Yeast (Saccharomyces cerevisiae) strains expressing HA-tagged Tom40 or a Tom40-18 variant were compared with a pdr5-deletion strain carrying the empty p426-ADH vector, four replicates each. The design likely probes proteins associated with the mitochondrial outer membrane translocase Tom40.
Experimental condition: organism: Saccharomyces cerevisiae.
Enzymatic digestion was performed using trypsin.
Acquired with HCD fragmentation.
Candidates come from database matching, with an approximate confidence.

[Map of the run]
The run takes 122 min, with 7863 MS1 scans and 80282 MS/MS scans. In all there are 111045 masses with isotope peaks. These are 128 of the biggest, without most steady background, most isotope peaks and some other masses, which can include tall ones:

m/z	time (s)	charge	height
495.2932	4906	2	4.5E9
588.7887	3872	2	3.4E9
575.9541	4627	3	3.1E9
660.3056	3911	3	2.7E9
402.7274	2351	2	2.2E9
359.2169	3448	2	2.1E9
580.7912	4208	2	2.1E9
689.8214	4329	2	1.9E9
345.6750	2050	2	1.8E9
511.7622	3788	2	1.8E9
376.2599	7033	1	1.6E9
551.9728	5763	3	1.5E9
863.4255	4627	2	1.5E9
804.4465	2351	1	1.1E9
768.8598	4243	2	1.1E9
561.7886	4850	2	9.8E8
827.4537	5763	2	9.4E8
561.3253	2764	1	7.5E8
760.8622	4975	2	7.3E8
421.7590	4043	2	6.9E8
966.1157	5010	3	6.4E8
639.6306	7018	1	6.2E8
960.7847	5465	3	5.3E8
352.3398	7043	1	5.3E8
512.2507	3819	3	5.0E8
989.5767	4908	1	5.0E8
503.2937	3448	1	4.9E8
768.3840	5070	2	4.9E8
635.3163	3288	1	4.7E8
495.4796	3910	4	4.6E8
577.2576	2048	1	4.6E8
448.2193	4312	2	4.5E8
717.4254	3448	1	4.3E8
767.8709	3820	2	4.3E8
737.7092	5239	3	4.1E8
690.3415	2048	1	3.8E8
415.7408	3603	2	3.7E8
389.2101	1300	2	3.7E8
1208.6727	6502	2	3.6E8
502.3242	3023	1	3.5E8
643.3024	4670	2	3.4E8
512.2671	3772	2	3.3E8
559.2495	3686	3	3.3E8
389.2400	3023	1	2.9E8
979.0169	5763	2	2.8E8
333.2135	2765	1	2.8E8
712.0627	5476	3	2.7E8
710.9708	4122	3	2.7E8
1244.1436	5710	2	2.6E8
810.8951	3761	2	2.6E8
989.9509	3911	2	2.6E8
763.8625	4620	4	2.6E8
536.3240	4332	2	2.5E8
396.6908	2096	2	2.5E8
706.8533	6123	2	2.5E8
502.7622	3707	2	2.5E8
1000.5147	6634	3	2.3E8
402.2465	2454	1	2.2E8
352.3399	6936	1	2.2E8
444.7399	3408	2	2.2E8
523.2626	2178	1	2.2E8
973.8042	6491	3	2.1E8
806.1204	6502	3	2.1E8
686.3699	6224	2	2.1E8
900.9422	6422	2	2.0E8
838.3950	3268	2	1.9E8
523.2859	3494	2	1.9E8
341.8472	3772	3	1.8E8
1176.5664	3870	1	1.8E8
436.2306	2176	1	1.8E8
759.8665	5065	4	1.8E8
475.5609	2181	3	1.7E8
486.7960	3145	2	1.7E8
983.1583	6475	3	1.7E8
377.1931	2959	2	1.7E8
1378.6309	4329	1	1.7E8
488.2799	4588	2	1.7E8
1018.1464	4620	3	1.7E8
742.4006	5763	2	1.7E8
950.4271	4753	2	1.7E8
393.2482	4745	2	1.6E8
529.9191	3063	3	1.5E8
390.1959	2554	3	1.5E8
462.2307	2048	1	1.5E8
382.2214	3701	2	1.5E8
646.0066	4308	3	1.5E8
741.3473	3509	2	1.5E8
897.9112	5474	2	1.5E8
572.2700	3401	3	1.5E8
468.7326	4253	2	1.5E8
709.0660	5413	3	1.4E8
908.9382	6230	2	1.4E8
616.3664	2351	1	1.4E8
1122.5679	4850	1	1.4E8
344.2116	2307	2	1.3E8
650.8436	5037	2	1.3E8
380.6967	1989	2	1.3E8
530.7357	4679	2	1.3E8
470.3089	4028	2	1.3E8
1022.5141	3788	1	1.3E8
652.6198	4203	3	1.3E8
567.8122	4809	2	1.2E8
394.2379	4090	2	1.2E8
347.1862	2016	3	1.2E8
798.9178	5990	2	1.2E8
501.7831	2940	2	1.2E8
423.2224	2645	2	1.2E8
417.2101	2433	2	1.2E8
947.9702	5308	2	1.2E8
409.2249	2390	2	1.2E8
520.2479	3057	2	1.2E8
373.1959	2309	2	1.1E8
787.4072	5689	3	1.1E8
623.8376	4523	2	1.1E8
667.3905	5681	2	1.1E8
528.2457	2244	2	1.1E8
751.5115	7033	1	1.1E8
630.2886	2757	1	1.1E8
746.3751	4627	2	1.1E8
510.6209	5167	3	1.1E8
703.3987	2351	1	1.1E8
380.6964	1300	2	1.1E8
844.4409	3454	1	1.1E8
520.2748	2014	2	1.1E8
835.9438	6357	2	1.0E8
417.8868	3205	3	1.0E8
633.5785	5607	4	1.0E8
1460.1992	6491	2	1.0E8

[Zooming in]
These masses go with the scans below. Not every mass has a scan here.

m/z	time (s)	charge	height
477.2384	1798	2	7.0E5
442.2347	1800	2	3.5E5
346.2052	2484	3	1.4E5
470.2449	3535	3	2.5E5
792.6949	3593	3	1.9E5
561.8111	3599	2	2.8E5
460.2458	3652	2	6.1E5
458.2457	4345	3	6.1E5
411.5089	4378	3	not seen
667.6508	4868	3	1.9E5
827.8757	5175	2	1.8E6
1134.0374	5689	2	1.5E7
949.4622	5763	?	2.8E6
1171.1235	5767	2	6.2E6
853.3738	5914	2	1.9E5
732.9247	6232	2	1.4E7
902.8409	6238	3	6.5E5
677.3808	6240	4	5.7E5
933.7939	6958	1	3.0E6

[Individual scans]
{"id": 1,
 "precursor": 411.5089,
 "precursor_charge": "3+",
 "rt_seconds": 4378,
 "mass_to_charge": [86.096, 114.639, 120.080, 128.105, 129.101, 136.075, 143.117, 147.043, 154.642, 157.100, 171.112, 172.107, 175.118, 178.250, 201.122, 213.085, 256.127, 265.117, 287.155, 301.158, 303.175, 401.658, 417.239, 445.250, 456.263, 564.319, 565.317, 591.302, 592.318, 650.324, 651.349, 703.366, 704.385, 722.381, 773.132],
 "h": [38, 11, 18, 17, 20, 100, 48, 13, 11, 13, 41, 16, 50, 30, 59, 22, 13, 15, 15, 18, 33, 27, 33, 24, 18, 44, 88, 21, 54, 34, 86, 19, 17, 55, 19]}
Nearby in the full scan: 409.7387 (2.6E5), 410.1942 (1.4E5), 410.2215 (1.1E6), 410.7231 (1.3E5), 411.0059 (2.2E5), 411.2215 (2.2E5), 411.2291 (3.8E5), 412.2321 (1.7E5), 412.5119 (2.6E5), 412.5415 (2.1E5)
Best match: no peptide assigned

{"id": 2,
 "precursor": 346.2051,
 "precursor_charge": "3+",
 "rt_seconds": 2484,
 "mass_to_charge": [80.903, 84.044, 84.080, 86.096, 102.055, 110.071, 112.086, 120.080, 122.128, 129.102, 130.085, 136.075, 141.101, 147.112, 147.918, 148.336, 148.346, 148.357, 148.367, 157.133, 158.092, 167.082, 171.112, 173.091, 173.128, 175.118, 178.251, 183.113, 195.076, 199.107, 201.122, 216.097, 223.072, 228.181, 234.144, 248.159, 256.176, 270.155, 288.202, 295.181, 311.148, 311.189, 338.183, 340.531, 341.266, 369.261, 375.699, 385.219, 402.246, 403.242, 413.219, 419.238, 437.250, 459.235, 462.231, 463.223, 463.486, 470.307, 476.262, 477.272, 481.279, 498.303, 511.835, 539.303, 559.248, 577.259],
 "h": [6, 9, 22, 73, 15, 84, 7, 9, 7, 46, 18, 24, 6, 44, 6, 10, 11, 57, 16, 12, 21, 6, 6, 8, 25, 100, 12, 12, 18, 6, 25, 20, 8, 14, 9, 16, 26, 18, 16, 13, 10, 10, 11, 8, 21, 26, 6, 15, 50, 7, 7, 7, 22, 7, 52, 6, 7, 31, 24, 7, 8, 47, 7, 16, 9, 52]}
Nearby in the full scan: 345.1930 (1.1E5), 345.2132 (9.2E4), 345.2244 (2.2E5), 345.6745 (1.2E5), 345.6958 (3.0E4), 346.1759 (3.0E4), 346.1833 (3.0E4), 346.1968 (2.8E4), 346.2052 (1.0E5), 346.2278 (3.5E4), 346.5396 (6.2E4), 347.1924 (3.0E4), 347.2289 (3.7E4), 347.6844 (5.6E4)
Best match: RVIEHNLR [confident]
Explained peaks: immonium E-H2O (84.044), immonium L/I (86.096), immonium E (102.055), immonium H (110.071), immonium R-NH3 (112.086), b2-NH3^2+ (120.080), y1-NH3 (158.092), y1 (175.118), a2 (228.181), b2 (256.176), y4^2+ (270.155), y2 (288.202), p-NH3^3+ (340.531), a3 (341.266), b3 (369.261), y3-NH3 (385.219), y3 (402.246), a4 (470.307), b4-NH3 (481.279), b4 (498.303), y4 (539.303)

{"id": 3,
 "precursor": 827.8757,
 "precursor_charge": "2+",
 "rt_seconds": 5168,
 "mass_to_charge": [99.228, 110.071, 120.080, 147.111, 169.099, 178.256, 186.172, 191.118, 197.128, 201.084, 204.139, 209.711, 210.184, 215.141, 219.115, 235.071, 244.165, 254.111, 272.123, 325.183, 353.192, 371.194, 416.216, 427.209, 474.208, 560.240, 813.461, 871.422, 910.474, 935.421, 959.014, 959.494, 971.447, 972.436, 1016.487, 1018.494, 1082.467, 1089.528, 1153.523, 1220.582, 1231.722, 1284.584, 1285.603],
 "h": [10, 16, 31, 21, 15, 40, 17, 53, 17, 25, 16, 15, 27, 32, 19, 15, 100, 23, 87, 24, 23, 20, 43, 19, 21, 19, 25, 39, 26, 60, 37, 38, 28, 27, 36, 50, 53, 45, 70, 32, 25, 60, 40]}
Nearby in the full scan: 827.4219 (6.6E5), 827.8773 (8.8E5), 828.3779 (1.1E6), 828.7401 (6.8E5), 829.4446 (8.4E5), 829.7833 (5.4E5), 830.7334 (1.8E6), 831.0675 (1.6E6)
Best match: EAAVMAFGSIM[+15.9949]DGPDK [confident]
Explained peaks: immonium F (120.080), y1 (147.111), b2 (201.084), b3-H2O (254.111), b3 (272.123), b4 (371.194), y4 (416.216), y9-CH4SO (871.422), y9 (935.421), y10 (1082.467), y11-CH4SO (1089.528), y11 (1153.523), y12 (1284.584)

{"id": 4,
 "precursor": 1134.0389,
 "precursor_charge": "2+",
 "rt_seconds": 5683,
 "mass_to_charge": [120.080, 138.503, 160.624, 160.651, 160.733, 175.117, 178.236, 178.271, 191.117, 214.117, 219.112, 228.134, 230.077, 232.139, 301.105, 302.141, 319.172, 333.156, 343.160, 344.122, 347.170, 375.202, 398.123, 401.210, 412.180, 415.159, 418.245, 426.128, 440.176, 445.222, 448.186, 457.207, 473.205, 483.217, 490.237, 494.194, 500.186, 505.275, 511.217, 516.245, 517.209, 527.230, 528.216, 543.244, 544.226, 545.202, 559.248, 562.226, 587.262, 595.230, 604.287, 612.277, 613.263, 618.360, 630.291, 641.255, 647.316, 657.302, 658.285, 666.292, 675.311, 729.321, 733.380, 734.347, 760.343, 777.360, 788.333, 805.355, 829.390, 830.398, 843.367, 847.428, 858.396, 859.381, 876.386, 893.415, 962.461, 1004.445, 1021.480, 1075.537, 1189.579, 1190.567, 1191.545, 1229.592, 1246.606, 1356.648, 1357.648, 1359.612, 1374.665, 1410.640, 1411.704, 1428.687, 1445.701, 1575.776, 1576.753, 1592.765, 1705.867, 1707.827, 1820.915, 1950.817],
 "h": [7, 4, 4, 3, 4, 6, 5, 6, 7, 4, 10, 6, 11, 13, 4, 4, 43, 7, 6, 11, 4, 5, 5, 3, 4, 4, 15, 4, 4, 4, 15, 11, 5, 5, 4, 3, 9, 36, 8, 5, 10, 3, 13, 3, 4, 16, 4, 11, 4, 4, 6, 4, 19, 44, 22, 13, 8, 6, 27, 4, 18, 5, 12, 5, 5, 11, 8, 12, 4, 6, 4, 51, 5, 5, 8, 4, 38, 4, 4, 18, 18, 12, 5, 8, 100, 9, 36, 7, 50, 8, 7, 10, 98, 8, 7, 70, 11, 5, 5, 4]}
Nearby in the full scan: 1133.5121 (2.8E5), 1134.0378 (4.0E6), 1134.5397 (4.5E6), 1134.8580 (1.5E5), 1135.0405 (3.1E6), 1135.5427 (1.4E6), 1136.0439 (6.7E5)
Best match: FANDNLFAQGNIDNDLSVSGR [confident]
Explained peaks: immonium F (120.080), y1 (175.117), a2 (191.117), b2 (219.112), internal NL (228.134), internal ND (230.077), y2 (232.139), y3-NH3 (302.141), y3 (319.172), b3 (333.156), internal DNL (343.160), internal NDN (344.122), internal FAQ (347.170), internal NLF (375.202), y4-NH3 (401.210), internal ANDN (415.159), y4 (418.245), b4 (448.186), internal NDNL (457.207), y5 (505.275), b5-NH3 (545.202), b5 (562.226), y6 (618.360), a6 (647.316), b6-H2O (657.302), b6-NH3 (658.285), b6 (675.311), y7 (733.380), b7-NH3 (805.355), y8-NH3 (830.398), y8 (847.428), b8-NH3 (876.386), b8 (893.415), y9 (962.461), b9-NH3 (1004.445), b9 (1021.480), y10 (1075.537), y11 (1189.579), y12-NH3 (1229.592), y12 (1246.606), y13-H2O (1356.648), y13-NH3 (1357.648), y13 (1374.665), y14-NH3 (1428.687), y14 (1445.701), y15 (1592.765), y16 (1705.867)

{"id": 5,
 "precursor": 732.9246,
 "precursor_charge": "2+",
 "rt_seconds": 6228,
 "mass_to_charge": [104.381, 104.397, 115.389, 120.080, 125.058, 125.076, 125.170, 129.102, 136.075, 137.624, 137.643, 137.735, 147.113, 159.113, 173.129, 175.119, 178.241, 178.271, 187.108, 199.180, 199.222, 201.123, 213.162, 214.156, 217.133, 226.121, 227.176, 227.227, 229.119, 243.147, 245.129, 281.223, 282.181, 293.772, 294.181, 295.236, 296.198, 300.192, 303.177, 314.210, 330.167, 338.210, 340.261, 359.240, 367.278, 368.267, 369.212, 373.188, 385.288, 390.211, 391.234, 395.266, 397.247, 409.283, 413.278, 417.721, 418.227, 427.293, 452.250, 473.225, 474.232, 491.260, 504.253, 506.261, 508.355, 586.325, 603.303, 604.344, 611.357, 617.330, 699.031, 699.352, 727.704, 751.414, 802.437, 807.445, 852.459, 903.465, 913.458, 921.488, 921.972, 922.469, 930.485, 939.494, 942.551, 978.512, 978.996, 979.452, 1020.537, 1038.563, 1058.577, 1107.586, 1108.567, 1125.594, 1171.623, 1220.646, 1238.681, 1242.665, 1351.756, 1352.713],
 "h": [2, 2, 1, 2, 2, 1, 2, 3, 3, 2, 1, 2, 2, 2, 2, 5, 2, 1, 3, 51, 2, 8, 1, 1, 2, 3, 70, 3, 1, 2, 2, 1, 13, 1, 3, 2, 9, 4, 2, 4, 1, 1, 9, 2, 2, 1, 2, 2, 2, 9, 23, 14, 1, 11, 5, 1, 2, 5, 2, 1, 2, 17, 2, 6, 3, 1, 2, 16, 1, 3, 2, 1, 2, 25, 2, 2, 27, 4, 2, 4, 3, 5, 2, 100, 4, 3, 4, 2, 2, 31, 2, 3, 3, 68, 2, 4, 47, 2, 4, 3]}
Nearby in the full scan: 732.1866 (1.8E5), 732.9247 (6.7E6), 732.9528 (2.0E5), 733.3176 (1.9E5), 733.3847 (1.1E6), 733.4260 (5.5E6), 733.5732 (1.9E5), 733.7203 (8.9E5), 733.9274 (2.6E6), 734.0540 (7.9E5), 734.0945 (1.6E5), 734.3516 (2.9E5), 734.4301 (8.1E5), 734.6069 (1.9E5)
Best match: ILLSVSTFITSQR [confident]
Explained peaks: immonium F (120.080), internal SV-CO (159.113), internal LS-CO (173.129), y1 (175.119), internal SV (187.108), a2 (199.180), internal LS (201.123), b2 (227.176), internal LSV-H2O (282.181), internal LLS-H2O (296.198), internal LSV (300.192), y2 (303.177), internal LLS (314.210), b3 (340.261), y3-NH3 (373.188), y3 (390.211), b4-H2O (409.283), internal LLSV (413.278), b4 (427.293), y4-NH3 (474.232), y4 (491.260), b5-H2O (508.355), y5 (604.344), y6 (751.414), y7 (852.459), y8-H2O (921.488), y8-NH3 (922.469), y8 (939.494), y9 (1038.563), y10-H2O (1107.586), y10-NH3 (1108.567), y10 (1125.594), y11 (1238.681), y12 (1351.756)

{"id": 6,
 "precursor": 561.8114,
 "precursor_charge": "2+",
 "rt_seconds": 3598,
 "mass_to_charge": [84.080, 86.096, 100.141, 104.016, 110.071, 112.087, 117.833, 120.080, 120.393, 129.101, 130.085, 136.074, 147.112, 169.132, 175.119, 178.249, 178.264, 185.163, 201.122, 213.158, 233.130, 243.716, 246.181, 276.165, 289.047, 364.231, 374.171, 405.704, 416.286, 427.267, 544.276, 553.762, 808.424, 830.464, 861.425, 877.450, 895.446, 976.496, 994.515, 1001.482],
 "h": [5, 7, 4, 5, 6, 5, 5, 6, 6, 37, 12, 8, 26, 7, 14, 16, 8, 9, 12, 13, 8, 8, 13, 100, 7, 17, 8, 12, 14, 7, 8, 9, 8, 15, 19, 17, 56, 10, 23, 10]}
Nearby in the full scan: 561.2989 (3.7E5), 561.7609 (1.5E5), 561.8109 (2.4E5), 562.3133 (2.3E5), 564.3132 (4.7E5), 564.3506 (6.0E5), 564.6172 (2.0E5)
Best match: KVSNYDGLVK [confident]
Explained peaks: immonium K-NH3 (84.080), immonium L/I (86.096), y1-H2O (129.101), y1-NH3 (130.085), immonium Y (136.074), y1 (147.112), y2 (246.181), b7-NH3^2+ (374.171), y4 (416.286), y7 (808.424), b8 (877.450), y8 (895.446), b9 (976.496), y9 (994.515)

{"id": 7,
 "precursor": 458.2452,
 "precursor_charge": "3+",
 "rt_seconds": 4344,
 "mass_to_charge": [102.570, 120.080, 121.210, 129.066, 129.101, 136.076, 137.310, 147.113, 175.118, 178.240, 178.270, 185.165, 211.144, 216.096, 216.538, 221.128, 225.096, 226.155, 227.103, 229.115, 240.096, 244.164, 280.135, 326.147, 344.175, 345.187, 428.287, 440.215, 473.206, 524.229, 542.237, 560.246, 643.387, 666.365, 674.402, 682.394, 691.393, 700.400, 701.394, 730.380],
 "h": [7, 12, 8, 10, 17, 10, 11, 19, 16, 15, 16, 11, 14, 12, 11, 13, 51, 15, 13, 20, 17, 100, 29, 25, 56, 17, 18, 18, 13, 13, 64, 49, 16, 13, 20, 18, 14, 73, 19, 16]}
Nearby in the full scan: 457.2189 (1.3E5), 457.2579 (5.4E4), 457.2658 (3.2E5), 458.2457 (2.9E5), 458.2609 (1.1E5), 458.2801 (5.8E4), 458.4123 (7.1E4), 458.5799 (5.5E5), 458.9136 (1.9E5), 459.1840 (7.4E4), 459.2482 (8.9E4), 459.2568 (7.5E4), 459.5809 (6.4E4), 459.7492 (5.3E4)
Best match: SHTFSIGSQALPK [confident]
Explained peaks: immonium F (120.080), y1-H2O (129.101), y1 (147.113), internal LP (211.144), internal SQ (216.096), b2 (225.096), y2-H2O (226.155), y2 (244.164), b3 (326.147), y4 (428.287), b4 (473.206), b5-H2O (542.237), b5 (560.246), y6 (643.387), y7-H2O (682.394), y7 (700.400)

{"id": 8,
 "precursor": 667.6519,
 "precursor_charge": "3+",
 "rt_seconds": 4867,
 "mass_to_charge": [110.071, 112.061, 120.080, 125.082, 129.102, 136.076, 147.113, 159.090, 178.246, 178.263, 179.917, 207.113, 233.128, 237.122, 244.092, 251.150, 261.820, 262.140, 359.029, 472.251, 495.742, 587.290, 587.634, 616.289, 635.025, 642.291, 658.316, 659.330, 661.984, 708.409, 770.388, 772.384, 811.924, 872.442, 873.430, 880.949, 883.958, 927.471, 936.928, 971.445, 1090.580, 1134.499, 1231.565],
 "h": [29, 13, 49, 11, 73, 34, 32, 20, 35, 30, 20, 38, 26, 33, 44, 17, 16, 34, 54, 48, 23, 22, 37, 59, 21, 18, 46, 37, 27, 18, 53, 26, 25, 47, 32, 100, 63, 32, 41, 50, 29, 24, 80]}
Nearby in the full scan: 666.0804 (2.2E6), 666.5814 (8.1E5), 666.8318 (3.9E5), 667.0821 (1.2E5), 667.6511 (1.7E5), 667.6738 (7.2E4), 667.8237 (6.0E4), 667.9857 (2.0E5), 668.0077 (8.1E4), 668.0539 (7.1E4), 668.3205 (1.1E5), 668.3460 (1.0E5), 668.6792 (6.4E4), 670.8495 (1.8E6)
Best match: KFEDIHPYSVSYSWDK [probable]
Explained peaks: immonium H (110.071), immonium F (120.080), y1-H2O (129.102), immonium Y (136.076), y1 (147.113), immonium W (159.090), y2 (262.140), y10^2+ (616.289), p-NH3^3+ (661.984), b6 (770.388), y15^2+ (936.928), y8 (971.445), y9 (1134.499), y10 (1231.565)

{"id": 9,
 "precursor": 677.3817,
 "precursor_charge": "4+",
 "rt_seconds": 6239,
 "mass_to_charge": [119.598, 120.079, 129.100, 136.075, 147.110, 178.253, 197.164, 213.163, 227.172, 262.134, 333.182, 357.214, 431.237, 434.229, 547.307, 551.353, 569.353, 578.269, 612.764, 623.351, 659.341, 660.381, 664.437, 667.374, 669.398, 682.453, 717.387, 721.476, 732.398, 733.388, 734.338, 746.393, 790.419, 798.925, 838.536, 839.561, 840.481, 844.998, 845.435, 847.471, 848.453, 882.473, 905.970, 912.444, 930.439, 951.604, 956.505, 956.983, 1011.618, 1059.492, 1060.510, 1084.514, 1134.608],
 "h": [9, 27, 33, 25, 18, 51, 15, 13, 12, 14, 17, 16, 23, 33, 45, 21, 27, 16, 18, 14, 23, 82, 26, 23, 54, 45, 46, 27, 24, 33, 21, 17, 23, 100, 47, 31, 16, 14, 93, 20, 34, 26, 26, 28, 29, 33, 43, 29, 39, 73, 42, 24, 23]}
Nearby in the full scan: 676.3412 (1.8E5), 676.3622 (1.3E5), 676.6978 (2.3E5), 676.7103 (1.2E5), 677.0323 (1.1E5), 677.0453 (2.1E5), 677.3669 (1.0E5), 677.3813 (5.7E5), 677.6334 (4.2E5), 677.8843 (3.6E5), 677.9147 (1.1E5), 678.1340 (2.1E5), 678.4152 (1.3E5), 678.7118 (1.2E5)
Best match: EKVIVILTDVYGNKFNNVLLTADK [confident]
Explained peaks: immonium F (120.079), immonium Y (136.075), y1 (147.110), y3 (333.182), b3 (357.214), y4 (434.229), y5 (547.307), b5-H2O (551.353), y11-NH3^2+ (623.351), y6 (660.381), b6-H2O (664.437), b6 (682.453), y13^2+ (717.387), y14-NH3^2+ (790.419), y14^2+ (798.925), y15^2+ (848.453), y16^2+ (905.970), y17^2+ (956.505), b9 (1011.618), y10 (1134.608)

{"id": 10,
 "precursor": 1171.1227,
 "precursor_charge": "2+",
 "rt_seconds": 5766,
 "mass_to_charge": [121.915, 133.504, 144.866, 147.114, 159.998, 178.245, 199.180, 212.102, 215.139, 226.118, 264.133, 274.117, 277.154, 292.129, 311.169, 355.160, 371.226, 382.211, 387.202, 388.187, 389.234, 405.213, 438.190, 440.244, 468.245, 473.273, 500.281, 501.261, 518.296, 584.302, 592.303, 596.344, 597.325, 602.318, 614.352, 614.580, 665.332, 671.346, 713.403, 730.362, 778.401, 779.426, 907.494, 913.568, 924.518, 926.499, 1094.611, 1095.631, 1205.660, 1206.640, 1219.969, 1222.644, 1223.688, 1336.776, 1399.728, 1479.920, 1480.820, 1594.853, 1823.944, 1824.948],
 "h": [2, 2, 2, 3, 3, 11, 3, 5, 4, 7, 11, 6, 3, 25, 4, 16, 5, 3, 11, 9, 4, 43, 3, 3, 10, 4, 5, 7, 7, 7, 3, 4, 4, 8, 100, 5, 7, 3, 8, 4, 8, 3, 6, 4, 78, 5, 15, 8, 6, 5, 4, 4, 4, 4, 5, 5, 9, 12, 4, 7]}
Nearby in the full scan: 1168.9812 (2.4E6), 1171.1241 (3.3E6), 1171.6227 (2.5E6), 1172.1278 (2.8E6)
Best match: QYLITQN[+0.9840]GSIQGLPNVPQELK [likely]; else QYLITQNGSIQ[+0.9840]GLPNVPQELK [unlikely]
Same sequence; the site is what is uncertain.
Explained peaks, assuming the first: y1 (147.114), internal PN (212.102), internal IT (215.139), internal PQ (226.118), a2 (264.133), b2-H2O (274.117), internal YL (277.154), b2 (292.129), internal PNV (311.169), internal PQE (355.160), y3-H2O (371.226), internal GLPN (382.211), b3-H2O (387.202), b3-NH3 (388.187), y3 (389.234), b3 (405.213), internal PQEL (468.245), b4-H2O (500.281), b4 (518.296), y5-H2O (596.344), y5-NH3 (597.325), b5-NH3 (602.318), y5 (614.352), y8-NH3 (907.494), y8 (924.518), y10 (1094.611), y11-NH3 (1205.660), b13-H2O (1399.728), y15 (1594.853), y17 (1823.944), b17 (1824.948)

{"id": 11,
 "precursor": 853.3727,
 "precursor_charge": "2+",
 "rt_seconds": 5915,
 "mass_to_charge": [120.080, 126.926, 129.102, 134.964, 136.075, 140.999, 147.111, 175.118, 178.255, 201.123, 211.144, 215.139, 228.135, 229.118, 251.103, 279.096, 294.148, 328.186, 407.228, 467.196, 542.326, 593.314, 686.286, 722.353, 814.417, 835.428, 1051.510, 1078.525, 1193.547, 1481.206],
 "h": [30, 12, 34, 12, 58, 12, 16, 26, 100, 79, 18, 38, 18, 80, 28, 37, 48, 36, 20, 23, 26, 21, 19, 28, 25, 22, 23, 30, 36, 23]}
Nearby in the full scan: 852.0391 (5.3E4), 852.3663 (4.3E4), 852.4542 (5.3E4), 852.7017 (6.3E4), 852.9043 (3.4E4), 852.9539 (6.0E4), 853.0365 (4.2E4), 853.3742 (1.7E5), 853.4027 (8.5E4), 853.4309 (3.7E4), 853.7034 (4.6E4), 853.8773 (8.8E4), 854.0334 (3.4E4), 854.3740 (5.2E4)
Best match: YDSFDNEIEWIM[+15.9949]K [confident]
Explained peaks: immonium F (120.080), y1-H2O (129.102), immonium Y (136.075), y1 (147.111), a2 (251.103), b2 (279.096), y2 (294.148), y3 (407.228), y4 (593.314), y5 (722.353), y6 (835.428), y8 (1078.525), y9 (1193.547)

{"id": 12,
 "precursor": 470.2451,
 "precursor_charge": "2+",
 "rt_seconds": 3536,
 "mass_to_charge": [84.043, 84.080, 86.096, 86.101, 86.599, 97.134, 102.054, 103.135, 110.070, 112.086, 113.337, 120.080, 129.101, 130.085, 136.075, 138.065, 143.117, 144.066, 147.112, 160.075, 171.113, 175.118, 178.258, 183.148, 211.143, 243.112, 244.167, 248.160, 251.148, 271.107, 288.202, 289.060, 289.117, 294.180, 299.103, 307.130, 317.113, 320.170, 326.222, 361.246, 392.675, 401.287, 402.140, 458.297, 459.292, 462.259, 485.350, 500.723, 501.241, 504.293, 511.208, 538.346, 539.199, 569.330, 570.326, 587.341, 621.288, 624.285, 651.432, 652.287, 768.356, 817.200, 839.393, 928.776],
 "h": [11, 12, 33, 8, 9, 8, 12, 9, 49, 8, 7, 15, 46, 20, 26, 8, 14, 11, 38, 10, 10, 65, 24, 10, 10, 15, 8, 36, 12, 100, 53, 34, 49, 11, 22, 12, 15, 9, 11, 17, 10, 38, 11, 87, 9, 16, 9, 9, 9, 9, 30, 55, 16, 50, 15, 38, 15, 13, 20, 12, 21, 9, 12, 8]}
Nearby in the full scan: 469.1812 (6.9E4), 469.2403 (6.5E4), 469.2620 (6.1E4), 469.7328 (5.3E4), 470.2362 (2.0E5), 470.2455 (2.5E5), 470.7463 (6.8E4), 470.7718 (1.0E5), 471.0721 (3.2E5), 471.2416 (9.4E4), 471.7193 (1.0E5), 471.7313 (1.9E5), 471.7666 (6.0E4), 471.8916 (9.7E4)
Best match: HC[+47.9847]IHLLR [possible]
Explained peaks: immonium L/I (86.096), immonium H (110.070), immonium R-NH3 (112.086), y1 (175.118), y2 (288.202), b2 (289.060), y5^2+ (326.222), y3 (401.287), b3 (402.140), a4 (511.208), y4 (538.346), b4 (539.199), y5 (651.432), b5 (652.287)

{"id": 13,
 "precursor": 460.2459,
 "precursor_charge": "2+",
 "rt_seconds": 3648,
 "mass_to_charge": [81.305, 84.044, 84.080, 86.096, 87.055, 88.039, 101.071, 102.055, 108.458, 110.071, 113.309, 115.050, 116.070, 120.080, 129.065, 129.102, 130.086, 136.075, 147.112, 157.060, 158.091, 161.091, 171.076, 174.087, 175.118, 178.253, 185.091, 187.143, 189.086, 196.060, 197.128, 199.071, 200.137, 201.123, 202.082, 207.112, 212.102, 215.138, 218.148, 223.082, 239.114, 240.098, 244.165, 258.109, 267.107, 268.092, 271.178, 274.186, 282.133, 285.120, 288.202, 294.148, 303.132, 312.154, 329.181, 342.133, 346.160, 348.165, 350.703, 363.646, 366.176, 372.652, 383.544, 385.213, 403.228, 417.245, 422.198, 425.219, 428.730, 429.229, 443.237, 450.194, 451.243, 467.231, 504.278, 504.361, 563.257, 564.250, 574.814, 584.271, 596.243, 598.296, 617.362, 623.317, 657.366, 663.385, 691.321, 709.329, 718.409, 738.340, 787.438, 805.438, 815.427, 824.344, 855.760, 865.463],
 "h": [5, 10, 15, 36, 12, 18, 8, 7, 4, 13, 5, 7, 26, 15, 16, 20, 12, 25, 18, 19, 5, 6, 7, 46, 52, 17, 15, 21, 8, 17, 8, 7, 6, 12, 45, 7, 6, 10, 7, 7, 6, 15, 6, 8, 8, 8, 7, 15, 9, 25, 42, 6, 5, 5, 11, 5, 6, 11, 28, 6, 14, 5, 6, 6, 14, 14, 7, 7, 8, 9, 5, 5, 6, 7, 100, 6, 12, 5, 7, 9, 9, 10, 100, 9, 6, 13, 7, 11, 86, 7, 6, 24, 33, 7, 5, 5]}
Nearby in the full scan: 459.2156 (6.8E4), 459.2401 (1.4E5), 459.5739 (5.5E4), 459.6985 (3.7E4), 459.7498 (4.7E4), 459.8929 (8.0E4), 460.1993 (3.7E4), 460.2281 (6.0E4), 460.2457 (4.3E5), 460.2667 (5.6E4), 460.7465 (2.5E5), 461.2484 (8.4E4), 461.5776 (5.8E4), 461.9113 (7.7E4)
Best match: NSTLSEIR [possible]; else NSTISELR [possible]
The sequence fits with Ile and with Leu.
Explained peaks, assuming the first: immonium E-H2O (84.044), immonium L/I (86.096), a1 (87.055), immonium E (102.055), y1-NH3 (158.091), internal ST-CO (161.091), internal ST-H2O (171.076), a2 (174.087), y1 (175.118), internal TL-CO (187.143), internal ST (189.086), internal TL-H2O (197.128), internal LS (201.123), b2 (202.082), internal TL (215.138), y2-NH3 (271.178), b3-H2O (285.120), y2 (288.202), b3 (303.132), y6-H2O^2+ (350.703), y7^2+ (403.228), y3 (417.245), p-H2O^2+ (451.243), y4 (504.278), y5 (617.362), y6 (718.409), y7-H2O (787.438), y7 (805.438)

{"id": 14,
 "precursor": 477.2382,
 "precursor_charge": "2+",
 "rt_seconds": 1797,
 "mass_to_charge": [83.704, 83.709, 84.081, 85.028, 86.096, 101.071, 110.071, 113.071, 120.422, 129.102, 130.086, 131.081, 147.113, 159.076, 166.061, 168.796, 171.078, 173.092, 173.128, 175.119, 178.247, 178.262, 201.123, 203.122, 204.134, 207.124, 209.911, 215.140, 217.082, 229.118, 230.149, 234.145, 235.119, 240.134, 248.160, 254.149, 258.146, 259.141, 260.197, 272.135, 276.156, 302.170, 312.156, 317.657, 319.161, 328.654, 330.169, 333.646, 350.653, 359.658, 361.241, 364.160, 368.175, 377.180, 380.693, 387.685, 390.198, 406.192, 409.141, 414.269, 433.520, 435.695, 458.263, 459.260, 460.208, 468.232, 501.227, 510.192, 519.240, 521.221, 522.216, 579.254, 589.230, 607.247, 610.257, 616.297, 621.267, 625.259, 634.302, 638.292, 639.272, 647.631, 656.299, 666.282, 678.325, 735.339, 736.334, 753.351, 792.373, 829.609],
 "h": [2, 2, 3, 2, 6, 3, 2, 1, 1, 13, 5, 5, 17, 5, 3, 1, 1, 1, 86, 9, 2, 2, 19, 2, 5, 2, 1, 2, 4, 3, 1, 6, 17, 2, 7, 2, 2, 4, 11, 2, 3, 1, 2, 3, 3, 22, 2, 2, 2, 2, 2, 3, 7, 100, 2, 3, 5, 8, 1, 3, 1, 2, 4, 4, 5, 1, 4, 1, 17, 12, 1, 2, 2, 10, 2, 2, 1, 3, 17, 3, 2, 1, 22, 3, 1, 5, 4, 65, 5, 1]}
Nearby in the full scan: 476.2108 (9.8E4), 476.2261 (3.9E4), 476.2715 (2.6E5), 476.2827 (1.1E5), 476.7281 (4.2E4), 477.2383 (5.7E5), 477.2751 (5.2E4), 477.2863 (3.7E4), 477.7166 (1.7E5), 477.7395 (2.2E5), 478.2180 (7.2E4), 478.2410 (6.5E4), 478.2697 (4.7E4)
Best match: TVPHENEK [confident]
Explained peaks: immonium K-NH3 (84.081), immonium H (110.071), y1-H2O (129.102), y1-NH3 (130.086), y1 (147.113), a2 (173.128), b2 (201.123), internal PH-CO (207.124), internal PH (235.119), y2-H2O (258.146), y2 (276.156), y5^2+ (328.654), internal PHE (364.160), y6-H2O^2+ (368.175), y6^2+ (377.180), y3 (390.198), p-H2O^2+ (468.232), y4-H2O (501.227), internal HENE (510.192), y4 (519.240), internal PHENE (607.247), y5-H2O (638.292), y5-NH3 (639.272), y5 (656.299), b6 (678.325), y6-H2O (735.339), y6 (753.351)

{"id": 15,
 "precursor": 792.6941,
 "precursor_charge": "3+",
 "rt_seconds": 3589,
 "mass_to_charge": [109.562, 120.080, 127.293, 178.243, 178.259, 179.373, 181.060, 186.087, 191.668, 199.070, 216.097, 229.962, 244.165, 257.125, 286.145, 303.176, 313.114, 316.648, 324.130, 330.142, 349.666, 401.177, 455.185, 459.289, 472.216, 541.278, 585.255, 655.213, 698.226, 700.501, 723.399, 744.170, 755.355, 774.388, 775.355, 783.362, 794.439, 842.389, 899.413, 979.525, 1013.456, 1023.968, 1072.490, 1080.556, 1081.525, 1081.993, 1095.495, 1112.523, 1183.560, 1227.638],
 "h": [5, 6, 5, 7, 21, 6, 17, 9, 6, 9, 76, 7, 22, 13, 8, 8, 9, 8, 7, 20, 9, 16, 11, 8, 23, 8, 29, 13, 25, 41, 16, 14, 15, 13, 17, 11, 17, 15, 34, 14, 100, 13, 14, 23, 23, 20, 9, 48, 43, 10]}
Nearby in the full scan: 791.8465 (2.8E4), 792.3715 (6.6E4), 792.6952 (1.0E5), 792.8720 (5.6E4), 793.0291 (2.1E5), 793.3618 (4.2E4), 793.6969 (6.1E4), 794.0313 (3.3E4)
Best match: SQNTNDSSSNNFTNAATYSKPK [probable]
Explained peaks: immonium F (120.080), b2-NH3 (199.070), b2 (216.097), y2 (244.165), internal NAA (257.125), b3-NH3 (313.114), b3 (330.142), y4 (459.289), y6 (723.399), y7 (794.439), y9 (979.525), y19^2+ (1023.968), y20-NH3^2+ (1072.490), y10 (1080.556), y11 (1227.638)

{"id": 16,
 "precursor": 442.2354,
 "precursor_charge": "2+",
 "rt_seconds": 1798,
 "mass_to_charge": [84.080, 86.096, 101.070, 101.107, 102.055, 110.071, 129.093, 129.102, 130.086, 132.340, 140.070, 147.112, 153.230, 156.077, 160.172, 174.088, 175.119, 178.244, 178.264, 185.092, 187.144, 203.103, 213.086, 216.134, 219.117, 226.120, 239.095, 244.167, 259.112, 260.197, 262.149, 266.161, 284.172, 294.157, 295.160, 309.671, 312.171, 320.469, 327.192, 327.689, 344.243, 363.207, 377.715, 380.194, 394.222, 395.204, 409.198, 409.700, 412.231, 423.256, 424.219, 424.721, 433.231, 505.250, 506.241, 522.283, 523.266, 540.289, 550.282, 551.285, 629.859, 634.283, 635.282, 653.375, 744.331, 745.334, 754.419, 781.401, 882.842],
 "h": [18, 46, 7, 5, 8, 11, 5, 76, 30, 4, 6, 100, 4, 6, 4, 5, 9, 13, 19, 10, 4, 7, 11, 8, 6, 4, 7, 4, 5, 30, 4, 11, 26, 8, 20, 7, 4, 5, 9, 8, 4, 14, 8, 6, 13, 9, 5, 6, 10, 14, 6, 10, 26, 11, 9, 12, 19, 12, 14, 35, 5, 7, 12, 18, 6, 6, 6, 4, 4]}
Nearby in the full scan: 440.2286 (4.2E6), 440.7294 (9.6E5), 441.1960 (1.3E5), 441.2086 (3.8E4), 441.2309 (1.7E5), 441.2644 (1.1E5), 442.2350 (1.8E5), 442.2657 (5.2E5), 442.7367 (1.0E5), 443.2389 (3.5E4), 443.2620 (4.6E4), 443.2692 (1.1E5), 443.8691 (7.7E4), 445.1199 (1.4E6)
Best match: ETLQQHK [probable]
Explained peaks: immonium K-NH3 (84.080), immonium L/I (86.096), immonium Q (101.070), immonium K (101.107), a1 (102.055), immonium H (110.071), y1-H2O (129.102), y1-NH3 (130.086), y1 (147.112), a2 (203.103), b2-H2O (213.086), y2-H2O (266.161), y2 (284.172), y5^2+ (327.192), y6^2+ (377.715), y3-H2O (394.222), y3-NH3 (395.204), y3 (412.231), p-H2O^2+ (433.231), y4-H2O (522.283), y4-NH3 (523.266), y4 (540.289), y5 (653.375), y6 (754.419)

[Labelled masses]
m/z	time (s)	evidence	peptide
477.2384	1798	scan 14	TVPHENEK
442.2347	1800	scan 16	ETLQQHK
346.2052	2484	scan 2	RVIEHNLR
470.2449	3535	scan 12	HC[+47.9847]IHLLR (only a guess)
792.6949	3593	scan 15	SQNTNDSSSNNFTNAATYSKPK
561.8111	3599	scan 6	KVSNYDGLVK
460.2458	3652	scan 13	NSTLSEIR (I or L uncertain)
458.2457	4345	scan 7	SHTFSIGSQALPK
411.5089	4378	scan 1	unknown
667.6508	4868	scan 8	KFEDIHPYSVSYSWDK
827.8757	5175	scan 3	EAAVMAFGSIM[+15.9949]DGPDK
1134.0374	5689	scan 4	FANDNLFAQGNIDNDLSVSGR
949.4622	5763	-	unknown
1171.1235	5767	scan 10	QYLITQN[+0.9840]GSIQGLPNVPQELK (site uncertain)
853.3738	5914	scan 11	YDSFDNEIEWIM[+15.9949]K
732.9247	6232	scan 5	ILLSVSTFITSQR
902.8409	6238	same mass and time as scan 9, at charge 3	EKVIVILTDVYGNKFNNVLLTADK
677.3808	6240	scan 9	EKVIVILTDVYGNKFNNVLLTADK
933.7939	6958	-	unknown